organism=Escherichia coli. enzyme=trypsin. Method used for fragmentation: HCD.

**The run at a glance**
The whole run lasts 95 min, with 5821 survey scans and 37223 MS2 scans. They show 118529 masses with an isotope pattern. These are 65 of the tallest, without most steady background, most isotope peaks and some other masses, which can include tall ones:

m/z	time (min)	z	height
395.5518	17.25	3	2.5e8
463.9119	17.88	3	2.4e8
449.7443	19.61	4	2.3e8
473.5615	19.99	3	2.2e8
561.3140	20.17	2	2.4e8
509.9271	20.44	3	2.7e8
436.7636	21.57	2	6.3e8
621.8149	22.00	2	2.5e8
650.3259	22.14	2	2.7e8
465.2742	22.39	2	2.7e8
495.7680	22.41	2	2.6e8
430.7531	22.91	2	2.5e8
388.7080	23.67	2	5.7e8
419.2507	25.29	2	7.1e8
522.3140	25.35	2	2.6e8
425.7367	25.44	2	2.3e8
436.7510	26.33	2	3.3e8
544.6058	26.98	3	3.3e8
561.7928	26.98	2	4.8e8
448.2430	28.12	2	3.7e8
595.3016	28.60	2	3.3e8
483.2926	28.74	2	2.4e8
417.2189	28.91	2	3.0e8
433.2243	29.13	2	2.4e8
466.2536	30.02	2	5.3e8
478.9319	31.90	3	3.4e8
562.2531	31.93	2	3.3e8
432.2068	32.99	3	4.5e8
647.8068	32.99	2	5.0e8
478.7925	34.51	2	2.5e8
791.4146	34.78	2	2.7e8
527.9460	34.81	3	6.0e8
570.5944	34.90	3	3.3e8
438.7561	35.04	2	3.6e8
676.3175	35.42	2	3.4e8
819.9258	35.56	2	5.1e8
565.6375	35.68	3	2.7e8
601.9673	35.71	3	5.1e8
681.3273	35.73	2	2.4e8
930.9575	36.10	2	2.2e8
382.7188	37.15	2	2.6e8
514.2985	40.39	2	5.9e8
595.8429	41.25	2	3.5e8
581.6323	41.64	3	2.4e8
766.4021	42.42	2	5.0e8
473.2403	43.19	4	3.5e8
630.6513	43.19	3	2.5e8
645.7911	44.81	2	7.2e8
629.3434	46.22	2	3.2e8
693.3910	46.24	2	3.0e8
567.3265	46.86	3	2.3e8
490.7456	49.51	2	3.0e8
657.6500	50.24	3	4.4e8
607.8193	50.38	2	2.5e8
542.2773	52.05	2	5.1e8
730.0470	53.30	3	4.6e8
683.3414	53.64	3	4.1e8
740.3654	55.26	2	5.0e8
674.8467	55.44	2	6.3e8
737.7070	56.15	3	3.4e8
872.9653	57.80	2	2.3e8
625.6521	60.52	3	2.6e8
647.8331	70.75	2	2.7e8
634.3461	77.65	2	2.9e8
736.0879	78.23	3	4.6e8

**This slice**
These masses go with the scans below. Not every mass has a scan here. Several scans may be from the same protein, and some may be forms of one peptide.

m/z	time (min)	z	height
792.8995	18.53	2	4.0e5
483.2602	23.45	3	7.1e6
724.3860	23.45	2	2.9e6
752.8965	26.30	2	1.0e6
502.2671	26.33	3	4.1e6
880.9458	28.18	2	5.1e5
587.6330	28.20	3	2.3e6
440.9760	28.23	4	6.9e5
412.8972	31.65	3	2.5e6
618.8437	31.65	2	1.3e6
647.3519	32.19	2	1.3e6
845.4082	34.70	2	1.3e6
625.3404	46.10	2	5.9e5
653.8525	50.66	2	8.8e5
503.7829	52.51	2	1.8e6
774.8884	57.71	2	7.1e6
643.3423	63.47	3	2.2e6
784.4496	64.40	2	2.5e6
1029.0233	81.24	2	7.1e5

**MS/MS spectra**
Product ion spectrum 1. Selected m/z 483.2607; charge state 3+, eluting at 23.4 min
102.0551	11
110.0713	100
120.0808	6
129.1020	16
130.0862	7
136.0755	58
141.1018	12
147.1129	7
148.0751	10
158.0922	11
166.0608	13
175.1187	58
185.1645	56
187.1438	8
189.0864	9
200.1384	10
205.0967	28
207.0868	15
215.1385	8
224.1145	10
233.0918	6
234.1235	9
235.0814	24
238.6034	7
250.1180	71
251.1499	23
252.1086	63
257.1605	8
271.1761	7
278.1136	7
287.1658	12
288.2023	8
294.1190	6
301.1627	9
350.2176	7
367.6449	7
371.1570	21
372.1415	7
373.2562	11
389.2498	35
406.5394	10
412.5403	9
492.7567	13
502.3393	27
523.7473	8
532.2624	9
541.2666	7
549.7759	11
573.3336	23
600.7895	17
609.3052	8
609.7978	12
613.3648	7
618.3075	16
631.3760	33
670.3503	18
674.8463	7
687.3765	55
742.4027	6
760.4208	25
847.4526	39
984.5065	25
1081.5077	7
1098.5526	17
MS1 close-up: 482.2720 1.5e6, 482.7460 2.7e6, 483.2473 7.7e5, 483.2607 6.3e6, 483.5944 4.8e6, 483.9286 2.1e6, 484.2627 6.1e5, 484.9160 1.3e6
Sequences that fit: {"VLHNHSEELTLR": "99%"}
Peak annotations:
immonium E: 102.0551
immonium H: 110.0713
y1-NH3: 158.0922
y1: 175.1187
a2: 185.1645
LT-CO internal: 187.1438
LT internal: 215.1385
HN-CO internal: 224.1145
LH internal: 251.1499
HN internal: 252.1086
y2-NH3: 271.1761
y2: 288.2023
b5^2: 301.1627
b3: 350.2176
y3: 389.2498
y10^3: 412.5403
y8^2: 492.7567
y4: 502.3393
y9-NH3^2: 541.2666
y9^2: 549.7759
y10-H2O^2: 609.3052
y10-NH3^2: 609.7978
y5-H2O: 613.3648
y10^2: 618.3075
y5: 631.3760
y11^2: 674.8463
y6-H2O: 742.4027
y6: 760.4208
y7: 847.4526
y8: 984.5065
y9: 1098.5526

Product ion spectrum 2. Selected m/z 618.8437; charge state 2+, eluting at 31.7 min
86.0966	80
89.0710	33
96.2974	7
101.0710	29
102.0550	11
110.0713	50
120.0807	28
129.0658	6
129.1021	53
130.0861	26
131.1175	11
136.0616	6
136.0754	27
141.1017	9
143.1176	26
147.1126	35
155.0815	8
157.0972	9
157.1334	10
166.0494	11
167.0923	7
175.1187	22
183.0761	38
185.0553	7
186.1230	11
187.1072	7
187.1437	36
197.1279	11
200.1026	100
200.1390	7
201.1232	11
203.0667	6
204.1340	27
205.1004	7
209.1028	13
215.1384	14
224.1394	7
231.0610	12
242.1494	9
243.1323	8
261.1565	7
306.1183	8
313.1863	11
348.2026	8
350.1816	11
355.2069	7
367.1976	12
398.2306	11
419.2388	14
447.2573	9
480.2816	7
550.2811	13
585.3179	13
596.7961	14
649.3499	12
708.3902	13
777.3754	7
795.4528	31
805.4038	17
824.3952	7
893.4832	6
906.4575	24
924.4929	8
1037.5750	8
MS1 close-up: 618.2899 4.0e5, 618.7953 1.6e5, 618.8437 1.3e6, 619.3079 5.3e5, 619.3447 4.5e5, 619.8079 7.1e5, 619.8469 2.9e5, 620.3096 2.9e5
Sequences that fit: {"AQIEPLHAMVK": "99%"}
Peak annotations:
immonium L/I: 86.0966
immonium Q: 101.0710
immonium E: 102.0550
immonium H: 110.0713
y1-H2O: 129.1021
y1-NH3: 130.0861
y1: 147.1126
b2-NH3: 183.0761
b2: 200.1026
b3: 313.1863
PLH internal: 348.2026
y7^2: 398.2306
PLHA internal: 419.2388
PLHAM internal: 550.2811
y5: 585.3179
PLHAMV internal: 649.3499
y7: 795.4528
y8: 924.4929
y9: 1037.5750

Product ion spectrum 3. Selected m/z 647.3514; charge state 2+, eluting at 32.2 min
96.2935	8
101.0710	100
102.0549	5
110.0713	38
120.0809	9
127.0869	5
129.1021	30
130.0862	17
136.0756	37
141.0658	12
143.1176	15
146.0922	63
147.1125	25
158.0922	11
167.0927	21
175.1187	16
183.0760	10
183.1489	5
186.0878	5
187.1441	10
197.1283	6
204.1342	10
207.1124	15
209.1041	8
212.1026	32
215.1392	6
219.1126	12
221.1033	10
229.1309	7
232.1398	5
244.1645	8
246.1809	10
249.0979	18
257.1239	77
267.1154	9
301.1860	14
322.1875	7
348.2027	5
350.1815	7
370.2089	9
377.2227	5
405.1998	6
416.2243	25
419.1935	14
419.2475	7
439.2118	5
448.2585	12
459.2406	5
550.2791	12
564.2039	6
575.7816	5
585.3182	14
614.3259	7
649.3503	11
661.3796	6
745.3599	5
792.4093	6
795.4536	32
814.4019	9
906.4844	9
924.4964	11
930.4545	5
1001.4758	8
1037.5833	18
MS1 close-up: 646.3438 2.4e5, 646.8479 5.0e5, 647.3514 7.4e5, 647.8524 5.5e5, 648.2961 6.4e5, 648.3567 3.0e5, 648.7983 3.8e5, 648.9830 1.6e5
Compared with scan 2, the neutral mass is about 57.02 Da heavier. Recurring here: scan 2's y1, y5, y7, y8 and y9. Shifted by that mass: that scan's b2 to 257.1239, b3 to 370.2089.
Sequences that fit: {"[Carbamidomethyl]-AQIEPLHAMVK": "70%"}
Peak annotations:
a1: 101.0710
immonium E: 102.0549
immonium H: 110.0713
y1-H2O: 129.1021
y1-NH3: 130.0862
y1: 147.1125
HA internal: 209.1041
a2: 229.1309
y2: 246.1809
b2: 257.1239
LHA internal: 322.1875
PLH internal: 348.2027
b3: 370.2089
y3: 377.2227
HAMV internal: 439.2118
y4: 448.2585
b8^2: 459.2406
PLHAM internal: 550.2791
y5: 585.3182
PLHAMV internal: 649.3503
y7: 795.4536
y8-H2O: 906.4844
y8: 924.4964
y9: 1037.5833

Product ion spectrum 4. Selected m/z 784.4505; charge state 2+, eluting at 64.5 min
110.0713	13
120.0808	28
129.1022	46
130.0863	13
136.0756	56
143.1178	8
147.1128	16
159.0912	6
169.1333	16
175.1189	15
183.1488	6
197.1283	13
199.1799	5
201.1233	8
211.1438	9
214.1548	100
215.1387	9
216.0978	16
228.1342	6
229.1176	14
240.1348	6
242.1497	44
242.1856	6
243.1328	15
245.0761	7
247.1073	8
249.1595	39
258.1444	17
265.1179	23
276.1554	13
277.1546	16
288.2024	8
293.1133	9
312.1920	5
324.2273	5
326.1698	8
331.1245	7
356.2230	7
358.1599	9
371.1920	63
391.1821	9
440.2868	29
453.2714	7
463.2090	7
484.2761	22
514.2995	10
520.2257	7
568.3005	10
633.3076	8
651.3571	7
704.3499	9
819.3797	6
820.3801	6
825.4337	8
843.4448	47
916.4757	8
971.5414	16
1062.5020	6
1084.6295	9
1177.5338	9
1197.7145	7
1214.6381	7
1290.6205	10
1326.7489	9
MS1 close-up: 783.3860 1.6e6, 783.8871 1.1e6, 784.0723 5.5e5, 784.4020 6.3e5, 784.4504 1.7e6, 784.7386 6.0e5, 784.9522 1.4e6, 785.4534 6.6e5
Sequences that fit: {"[Carbamidomethyl]-ALELLKPLLEDEK": "75%"}
Peak annotations:
y1-H2O: 129.1022
y1-NH3: 130.0863
y1: 147.1128
PL-CO internal: 183.1488
PL internal: 211.1438
a2: 214.1548
LE-CO internal: 215.1387
b2: 242.1497
LK internal: 242.1856
LE internal: 243.1328
ED internal: 245.0761
y2-H2O: 258.1444
y2: 276.1554
PLL internal: 324.2273
LED internal: 358.1599
b3: 371.1920
y3: 391.1821
PLLE internal: 453.2714
b4: 484.2761
y4: 520.2257
PLLED internal: 568.3005
y5: 633.3076
y7-H2O: 825.4337
y7: 843.4448
y8: 971.5414
y9: 1084.6295
y10: 1197.7145
y11: 1326.7489

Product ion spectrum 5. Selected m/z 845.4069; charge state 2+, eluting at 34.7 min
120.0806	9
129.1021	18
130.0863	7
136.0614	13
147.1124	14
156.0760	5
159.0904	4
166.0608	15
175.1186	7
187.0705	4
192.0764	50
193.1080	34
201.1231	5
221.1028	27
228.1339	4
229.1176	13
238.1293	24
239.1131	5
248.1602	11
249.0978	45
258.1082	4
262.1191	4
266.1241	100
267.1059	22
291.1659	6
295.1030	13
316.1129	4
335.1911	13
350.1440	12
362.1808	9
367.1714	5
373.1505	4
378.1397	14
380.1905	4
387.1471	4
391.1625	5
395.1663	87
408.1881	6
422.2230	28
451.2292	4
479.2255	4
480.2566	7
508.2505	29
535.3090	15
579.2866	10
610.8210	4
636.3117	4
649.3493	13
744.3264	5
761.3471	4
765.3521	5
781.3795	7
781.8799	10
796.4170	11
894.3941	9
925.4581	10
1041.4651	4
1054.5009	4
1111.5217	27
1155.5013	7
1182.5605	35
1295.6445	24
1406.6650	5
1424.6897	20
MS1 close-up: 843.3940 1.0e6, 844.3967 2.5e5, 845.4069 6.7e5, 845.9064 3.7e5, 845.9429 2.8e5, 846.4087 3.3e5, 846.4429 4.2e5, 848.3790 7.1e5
Sequences that fit: {"[Carbamidomethyl]-AHEIAGEEFNLSSTK": "75%", "AH[Carbamidomethyl]EIAGEEFNLSSTK": "10%"}
Peak annotations, taking the likeliest candidate:
immonium F: 120.0806
y1-H2O: 129.1021
y1-NH3: 130.0863
y1: 147.1124
GE internal: 187.0705
LS internal: 201.1231
NL internal: 228.1339
a2: 238.1293
HE-CO internal: 239.1131
y2: 248.1602
HE-H2O internal: 249.0978
AGE internal: 258.1082
FN internal: 262.1191
b2: 266.1241
HE internal: 267.1059
GEE internal: 316.1129
y3: 335.1911
HEI-H2O internal: 362.1808
a3: 367.1714
EFN-H2O internal: 373.1505
HEI internal: 380.1905
AGEE internal: 387.1471
EFN internal: 391.1625
b3: 395.1663
y4: 422.2230
HEIA internal: 451.2292
a4: 480.2566
b4: 508.2505
y5: 535.3090
b5: 579.2866
b6: 636.3117
y6: 649.3493
b7: 765.3521
y14^2: 781.3795
y14^2 iso1: 781.8799
y7: 796.4170
b8: 894.3941
y8: 925.4581
b9: 1041.4651
y9: 1054.5009
y10: 1111.5217
b10: 1155.5013
y11: 1182.5605
y12: 1295.6445
y13-H2O: 1406.6650
y13: 1424.6897

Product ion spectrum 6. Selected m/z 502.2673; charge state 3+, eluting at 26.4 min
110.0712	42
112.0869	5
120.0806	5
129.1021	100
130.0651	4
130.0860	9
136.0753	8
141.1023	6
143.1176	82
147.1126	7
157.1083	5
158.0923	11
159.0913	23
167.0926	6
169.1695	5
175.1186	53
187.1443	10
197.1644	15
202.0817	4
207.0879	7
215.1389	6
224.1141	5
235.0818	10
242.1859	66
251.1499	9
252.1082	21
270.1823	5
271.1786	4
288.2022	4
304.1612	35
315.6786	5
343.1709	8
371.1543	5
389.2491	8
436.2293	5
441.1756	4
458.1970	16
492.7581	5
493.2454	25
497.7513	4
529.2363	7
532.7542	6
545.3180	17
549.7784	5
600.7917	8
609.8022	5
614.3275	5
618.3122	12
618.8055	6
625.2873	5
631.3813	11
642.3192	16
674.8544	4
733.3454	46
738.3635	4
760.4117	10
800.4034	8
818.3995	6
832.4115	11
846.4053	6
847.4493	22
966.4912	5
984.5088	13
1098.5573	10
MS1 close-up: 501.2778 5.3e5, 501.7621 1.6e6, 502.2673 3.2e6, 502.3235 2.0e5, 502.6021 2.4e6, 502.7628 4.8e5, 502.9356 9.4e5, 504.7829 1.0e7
Compared with scan 1, this peptide measures about 57.02 Da heavier. Shared peaks include scan 1's y6, y7, y8, y8^2, y9, y9^2, y10^2 and y11^2.
Sequences that fit: {"[Carbamidomethyl]-VLHNHSEELTLR": "80%"}
Peak annotations:
immonium H: 110.0712
immonium R-NH3: 112.0869
a1: 129.1021
y1-H2O: 157.1083
y1-NH3: 158.0923
y1: 175.1186
LT-CO internal: 187.1443
LT internal: 215.1389
HN-CO internal: 224.1141
a2: 242.1859
LH internal: 251.1499
HN internal: 252.1082
b2: 270.1823
y2-NH3: 271.1786
y2: 288.2022
y3: 389.2491
y8^2: 492.7581
y9^2: 549.7784
b10-NH3^2: 600.7917
y10-NH3^2: 609.8022
y10^2: 618.3122
y5: 631.3813
y11^2: 674.8544
y6: 760.4117
y7: 847.4493
y8-H2O: 966.4912
y8: 984.5088
y9: 1098.5573

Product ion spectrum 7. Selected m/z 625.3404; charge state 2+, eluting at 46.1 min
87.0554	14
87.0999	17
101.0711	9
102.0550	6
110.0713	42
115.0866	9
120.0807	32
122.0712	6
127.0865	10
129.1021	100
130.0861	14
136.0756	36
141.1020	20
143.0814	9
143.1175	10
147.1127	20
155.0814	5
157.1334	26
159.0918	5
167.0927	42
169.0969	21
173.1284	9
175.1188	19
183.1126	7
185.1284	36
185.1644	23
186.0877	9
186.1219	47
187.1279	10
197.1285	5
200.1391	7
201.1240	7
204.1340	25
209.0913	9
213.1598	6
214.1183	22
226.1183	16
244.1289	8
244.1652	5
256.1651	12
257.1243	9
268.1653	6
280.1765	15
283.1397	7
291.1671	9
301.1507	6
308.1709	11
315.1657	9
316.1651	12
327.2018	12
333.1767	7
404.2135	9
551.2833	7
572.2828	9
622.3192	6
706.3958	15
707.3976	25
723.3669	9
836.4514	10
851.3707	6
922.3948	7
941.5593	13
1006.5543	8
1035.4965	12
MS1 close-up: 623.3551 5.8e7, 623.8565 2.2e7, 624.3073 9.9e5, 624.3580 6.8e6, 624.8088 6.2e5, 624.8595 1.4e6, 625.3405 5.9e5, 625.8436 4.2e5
Sequences that fit: {"DKGLLTAFAEGK": "99%"}
Peak annotations:
immonium E: 102.0550
immonium F: 120.0807
y1-H2O: 129.1021
y1-NH3: 130.0861
y1: 147.1127
y2-H2O: 186.1219
y2: 204.1340
b2-H2O: 226.1183
b2: 244.1289
b3-H2O: 283.1397
b3: 301.1507
y3-H2O: 315.1657
y3: 333.1767
y4: 404.2135
y5: 551.2833
y6: 622.3192
y7: 723.3669
y8: 836.4514
y10: 1006.5543

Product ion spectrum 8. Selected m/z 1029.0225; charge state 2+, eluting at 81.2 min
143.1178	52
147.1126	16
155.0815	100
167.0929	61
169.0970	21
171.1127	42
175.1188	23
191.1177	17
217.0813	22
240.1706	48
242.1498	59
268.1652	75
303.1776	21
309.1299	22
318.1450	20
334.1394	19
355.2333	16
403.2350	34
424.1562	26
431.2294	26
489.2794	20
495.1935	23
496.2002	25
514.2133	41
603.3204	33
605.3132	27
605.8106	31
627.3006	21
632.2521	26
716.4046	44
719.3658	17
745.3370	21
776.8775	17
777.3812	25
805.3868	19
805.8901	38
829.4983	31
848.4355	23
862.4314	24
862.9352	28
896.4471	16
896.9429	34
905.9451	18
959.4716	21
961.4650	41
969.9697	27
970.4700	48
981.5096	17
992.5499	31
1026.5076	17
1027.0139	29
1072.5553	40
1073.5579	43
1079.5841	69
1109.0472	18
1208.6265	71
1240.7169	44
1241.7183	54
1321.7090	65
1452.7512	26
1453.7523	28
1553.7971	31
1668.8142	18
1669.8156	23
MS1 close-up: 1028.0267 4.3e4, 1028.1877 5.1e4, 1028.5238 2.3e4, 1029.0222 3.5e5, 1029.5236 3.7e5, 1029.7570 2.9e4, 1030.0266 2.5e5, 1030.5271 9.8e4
Sequences that fit: {"GIAFDTMLESYILNSVAGR": "99%"}
Peak annotations:
a2: 143.1178
b2: 171.1127
y1: 175.1188
b3: 242.1498
y3: 303.1776
AFD internal: 334.1394
y5: 489.2794
FDTM internal: 495.1935
y6: 603.3204
y7: 716.4046
y9: 992.5499
y10: 1079.5841
y11: 1208.6265
y12: 1321.7090
y13: 1452.7512
y13 iso1: 1453.7523
y14: 1553.7971
y15: 1668.8142
y15 iso1: 1669.8156

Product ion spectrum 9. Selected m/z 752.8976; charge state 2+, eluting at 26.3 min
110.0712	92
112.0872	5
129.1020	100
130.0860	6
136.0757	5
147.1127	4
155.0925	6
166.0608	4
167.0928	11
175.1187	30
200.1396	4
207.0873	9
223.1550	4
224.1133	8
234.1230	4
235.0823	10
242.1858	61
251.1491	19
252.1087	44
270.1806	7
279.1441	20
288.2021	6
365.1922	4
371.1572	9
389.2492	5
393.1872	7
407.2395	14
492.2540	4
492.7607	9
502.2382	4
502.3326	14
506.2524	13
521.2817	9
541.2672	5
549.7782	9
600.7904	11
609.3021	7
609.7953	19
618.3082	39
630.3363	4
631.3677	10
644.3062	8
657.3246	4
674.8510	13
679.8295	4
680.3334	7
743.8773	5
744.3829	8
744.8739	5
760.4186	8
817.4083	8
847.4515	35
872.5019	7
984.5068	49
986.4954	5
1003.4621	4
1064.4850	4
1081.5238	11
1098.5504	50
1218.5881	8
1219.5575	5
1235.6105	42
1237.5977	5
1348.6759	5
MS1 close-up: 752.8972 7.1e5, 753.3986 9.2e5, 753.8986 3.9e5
Compared with scan 1, this peptide measures about 57.02 Da heavier. Recurring here: that scan's y6, y7, y8, y8^2, y9, y9^2, y10^2 and y11^2. Moved by the same mass: that scan's b3 to 407.2395.
Sequences that fit: {"[Carbamidomethyl]-VLHNHSEELTLR": "85%"}
Peak annotations:
immonium H: 110.0712
immonium R-NH3: 112.0872
a1: 129.1020
y1: 175.1187
LH-CO internal: 223.1550
HN-CO internal: 224.1133
a2: 242.1858
LH internal: 251.1491
HN internal: 252.1087
b2: 270.1806
y2: 288.2021
LHN internal: 365.1922
y3: 389.2492
b3: 407.2395
y8^2: 492.7607
b8^2: 502.2382
y4: 502.3326
b4: 521.2817
y9-NH3^2: 541.2672
y9^2: 549.7782
b10-NH3^2: 600.7904
b10^2: 609.3021
y10-NH3^2: 609.7953
y10^2: 618.3082
b11-NH3^2: 657.3246
y11^2: 674.8510
parent-NH3^2: 744.3829
y6: 760.4186
y7: 847.4515
y8: 984.5068
b8: 1003.4621
y9-NH3: 1081.5238
y9: 1098.5504
y10-NH3: 1218.5881
y10: 1235.6105

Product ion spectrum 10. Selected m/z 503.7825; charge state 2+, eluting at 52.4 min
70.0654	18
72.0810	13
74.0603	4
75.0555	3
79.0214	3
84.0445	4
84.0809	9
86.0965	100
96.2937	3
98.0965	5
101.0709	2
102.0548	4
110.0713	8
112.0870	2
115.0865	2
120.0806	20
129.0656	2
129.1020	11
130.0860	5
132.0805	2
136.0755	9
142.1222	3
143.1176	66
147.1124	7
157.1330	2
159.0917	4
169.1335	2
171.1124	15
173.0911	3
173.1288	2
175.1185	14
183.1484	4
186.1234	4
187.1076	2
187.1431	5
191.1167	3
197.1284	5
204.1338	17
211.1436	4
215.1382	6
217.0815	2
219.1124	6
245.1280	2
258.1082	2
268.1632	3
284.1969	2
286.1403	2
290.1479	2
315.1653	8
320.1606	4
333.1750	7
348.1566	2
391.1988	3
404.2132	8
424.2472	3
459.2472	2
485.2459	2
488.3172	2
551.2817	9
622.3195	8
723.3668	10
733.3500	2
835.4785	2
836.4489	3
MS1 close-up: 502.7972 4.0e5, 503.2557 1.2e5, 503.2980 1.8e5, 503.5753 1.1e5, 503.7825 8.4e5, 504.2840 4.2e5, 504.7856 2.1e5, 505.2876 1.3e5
Against scan 7, the neutral mass is about 243.12 Da lighter. Shared peaks include scan 7's y1, y2, y3, y4, y5, y6, y7 and y8.
Sequences that fit: {"GLLTAFAEGK": "99%"}
Peak annotations:
immonium T: 74.0603
immonium E-H2O: 84.0445
immonium K-NH3: 84.0809
immonium L/I: 86.0965
immonium E: 102.0548
immonium F: 120.0806
y1-H2O: 129.1020
y1-NH3: 130.0860
a2: 143.1176
y1: 147.1124
b2: 171.1124
TA internal: 173.0911
y2-H2O: 186.1234
y2-NH3: 187.1076
LT-CO internal: 187.1431
AF-CO internal: 191.1167
LT-H2O internal: 197.1284
y2: 204.1338
LT internal: 215.1382
AF internal: 219.1124
AEG internal: 258.1082
b3: 284.1969
AFA internal: 290.1479
y3-H2O: 315.1653
TAF internal: 320.1606
y3: 333.1750
FAE internal: 348.1566
TAFA internal: 391.1988
y4: 404.2132
y5: 551.2817
y6: 622.3195
y7: 723.3668
y8: 836.4489

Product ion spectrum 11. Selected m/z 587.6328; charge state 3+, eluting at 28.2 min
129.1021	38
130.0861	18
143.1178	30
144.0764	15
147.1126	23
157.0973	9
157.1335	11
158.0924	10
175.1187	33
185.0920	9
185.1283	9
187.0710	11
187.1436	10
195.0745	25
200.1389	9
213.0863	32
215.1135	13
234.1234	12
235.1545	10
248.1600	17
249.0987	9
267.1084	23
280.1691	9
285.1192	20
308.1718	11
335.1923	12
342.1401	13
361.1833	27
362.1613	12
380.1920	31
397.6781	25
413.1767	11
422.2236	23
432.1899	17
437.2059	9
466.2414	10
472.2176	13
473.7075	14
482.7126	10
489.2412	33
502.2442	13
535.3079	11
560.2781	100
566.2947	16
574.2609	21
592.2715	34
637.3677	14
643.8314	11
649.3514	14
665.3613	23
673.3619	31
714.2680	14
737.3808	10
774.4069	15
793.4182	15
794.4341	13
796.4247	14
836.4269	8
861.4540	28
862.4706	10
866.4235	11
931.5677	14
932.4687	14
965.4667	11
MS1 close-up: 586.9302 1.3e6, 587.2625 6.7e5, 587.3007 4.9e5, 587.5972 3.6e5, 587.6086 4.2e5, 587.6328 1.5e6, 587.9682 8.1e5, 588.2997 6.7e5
Sequences that fit: {"KAHEIAGEEFNLSSTK": "99%"}
Peak annotations:
y1-H2O: 129.1021
y1-NH3: 130.0861
y1: 147.1126
b2: 200.1389
y2: 248.1600
y3: 335.1923
y4: 422.2236
b4: 466.2414
y5: 535.3079
y6: 649.3514
y7: 796.4247
b8: 836.4269
b9: 965.4667

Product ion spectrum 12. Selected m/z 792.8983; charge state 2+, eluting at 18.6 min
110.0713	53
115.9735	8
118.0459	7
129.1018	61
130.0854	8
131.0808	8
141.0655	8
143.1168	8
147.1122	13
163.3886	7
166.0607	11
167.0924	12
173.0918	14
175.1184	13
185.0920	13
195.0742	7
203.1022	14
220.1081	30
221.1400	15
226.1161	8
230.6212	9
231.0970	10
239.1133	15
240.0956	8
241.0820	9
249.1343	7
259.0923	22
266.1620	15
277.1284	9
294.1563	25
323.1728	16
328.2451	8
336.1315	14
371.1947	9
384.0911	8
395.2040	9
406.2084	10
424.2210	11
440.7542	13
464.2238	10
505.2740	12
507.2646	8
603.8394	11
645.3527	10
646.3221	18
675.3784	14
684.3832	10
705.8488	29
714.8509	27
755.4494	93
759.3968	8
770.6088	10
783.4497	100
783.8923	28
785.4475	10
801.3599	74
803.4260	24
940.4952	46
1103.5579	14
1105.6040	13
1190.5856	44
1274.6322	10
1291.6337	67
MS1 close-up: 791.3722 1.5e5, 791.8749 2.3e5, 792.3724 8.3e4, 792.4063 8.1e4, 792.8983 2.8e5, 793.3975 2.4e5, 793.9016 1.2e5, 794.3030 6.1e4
Sequences that fit: {"[Carbamidomethyl]-VHTSYHQAVTATGR": "80%"}
Peak annotations:
immonium H: 110.0713
a1: 129.1018
TA internal: 173.0918
y1: 175.1184
HT internal: 239.1133
a2: 266.1620
b2: 294.1563
b3: 395.2040
b4-H2O: 464.2238
y5: 505.2740
y12^2: 646.3221
y7: 675.3784
b13^2: 705.8488
y13^2: 714.8509
parent-H2O^2: 783.8923
y8: 803.4260
y9: 940.4952
y10: 1103.5579
y11: 1190.5856
y12: 1291.6337

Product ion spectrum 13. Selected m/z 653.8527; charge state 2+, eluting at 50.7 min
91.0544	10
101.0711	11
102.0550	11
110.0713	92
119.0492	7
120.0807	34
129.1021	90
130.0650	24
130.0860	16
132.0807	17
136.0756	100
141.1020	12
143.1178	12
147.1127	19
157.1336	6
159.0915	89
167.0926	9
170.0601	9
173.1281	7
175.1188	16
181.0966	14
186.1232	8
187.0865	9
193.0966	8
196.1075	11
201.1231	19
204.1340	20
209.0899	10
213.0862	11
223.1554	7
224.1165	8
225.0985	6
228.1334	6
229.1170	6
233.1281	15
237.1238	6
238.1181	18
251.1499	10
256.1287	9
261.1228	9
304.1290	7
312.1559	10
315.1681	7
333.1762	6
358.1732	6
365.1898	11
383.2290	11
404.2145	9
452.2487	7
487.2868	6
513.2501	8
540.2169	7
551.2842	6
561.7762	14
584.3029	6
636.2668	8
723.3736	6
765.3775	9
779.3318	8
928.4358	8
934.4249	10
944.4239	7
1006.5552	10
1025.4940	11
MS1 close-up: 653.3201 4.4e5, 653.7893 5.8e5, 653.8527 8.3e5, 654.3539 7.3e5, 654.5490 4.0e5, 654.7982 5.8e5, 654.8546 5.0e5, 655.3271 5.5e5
Sequences that fit: {"[Carbamidomethyl]-DKGLLTAFAEGK": "30%", "DK[Carbamidomethyl]GLLTAFAEGK": "5%"}
Peak annotations, taking the likeliest candidate:
immonium E: 102.0550
immonium F: 120.0807
y1-H2O: 129.1021
y1-NH3: 130.0860
y1: 147.1127
y2-H2O: 186.1232
y2: 204.1340
y3-H2O: 315.1681
y3: 333.1762
b3: 358.1732
y4: 404.2145
b8^2: 452.2487
y5: 551.2842
y7: 723.3736
y10: 1006.5552

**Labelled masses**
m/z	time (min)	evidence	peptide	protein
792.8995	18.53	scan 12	[Carbamidomethyl]-VHTSYHQAVTATGR (uncertain)	polA, if the peptide is right
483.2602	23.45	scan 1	VLHNHSEELTLR	polA
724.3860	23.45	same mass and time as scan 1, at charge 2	VLHNHSEELTLR	polA
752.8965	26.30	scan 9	[Carbamidomethyl]-VLHNHSEELTLR	polA
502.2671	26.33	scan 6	[Carbamidomethyl]-VLHNHSEELTLR (uncertain)	polA, if the peptide is right
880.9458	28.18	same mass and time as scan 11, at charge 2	KAHEIAGEEFNLSSTK	polA
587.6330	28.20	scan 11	KAHEIAGEEFNLSSTK	polA
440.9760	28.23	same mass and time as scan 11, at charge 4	KAHEIAGEEFNLSSTK	polA
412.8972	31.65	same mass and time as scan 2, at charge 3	AQIEPLHAMVK	polA
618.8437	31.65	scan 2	AQIEPLHAMVK	polA
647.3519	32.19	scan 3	[Carbamidomethyl]-AQIEPLHAMVK (uncertain)	polA, if the peptide is right
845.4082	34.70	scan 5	[Carbamidomethyl]-AHEIAGEEFNLSSTK (site uncertain)	polA
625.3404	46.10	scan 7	DKGLLTAFAEGK	polA
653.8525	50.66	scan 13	[Carbamidomethyl]-DKGLLTAFAEGK (only a guess)	polA, if the peptide is right
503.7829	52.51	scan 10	GLLTAFAEGK	polA
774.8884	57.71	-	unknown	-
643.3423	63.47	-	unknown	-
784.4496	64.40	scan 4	[Carbamidomethyl]-ALELLKPLLEDEK (uncertain)	polA, if the peptide is right
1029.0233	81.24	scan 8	GIAFDTMLESYILNSVAGR	polA

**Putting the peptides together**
- Scans 1, 2, 5, 7, 8, 9, 10 and 11: 7 peptides of DNA polymerase I (polA, P00582). These scans cover residues 90-100, 437-455, 551-562, 569-584 and 720-731 of its 928 residues. Scans 3, 4, 6, 12 and 13 may belong here too.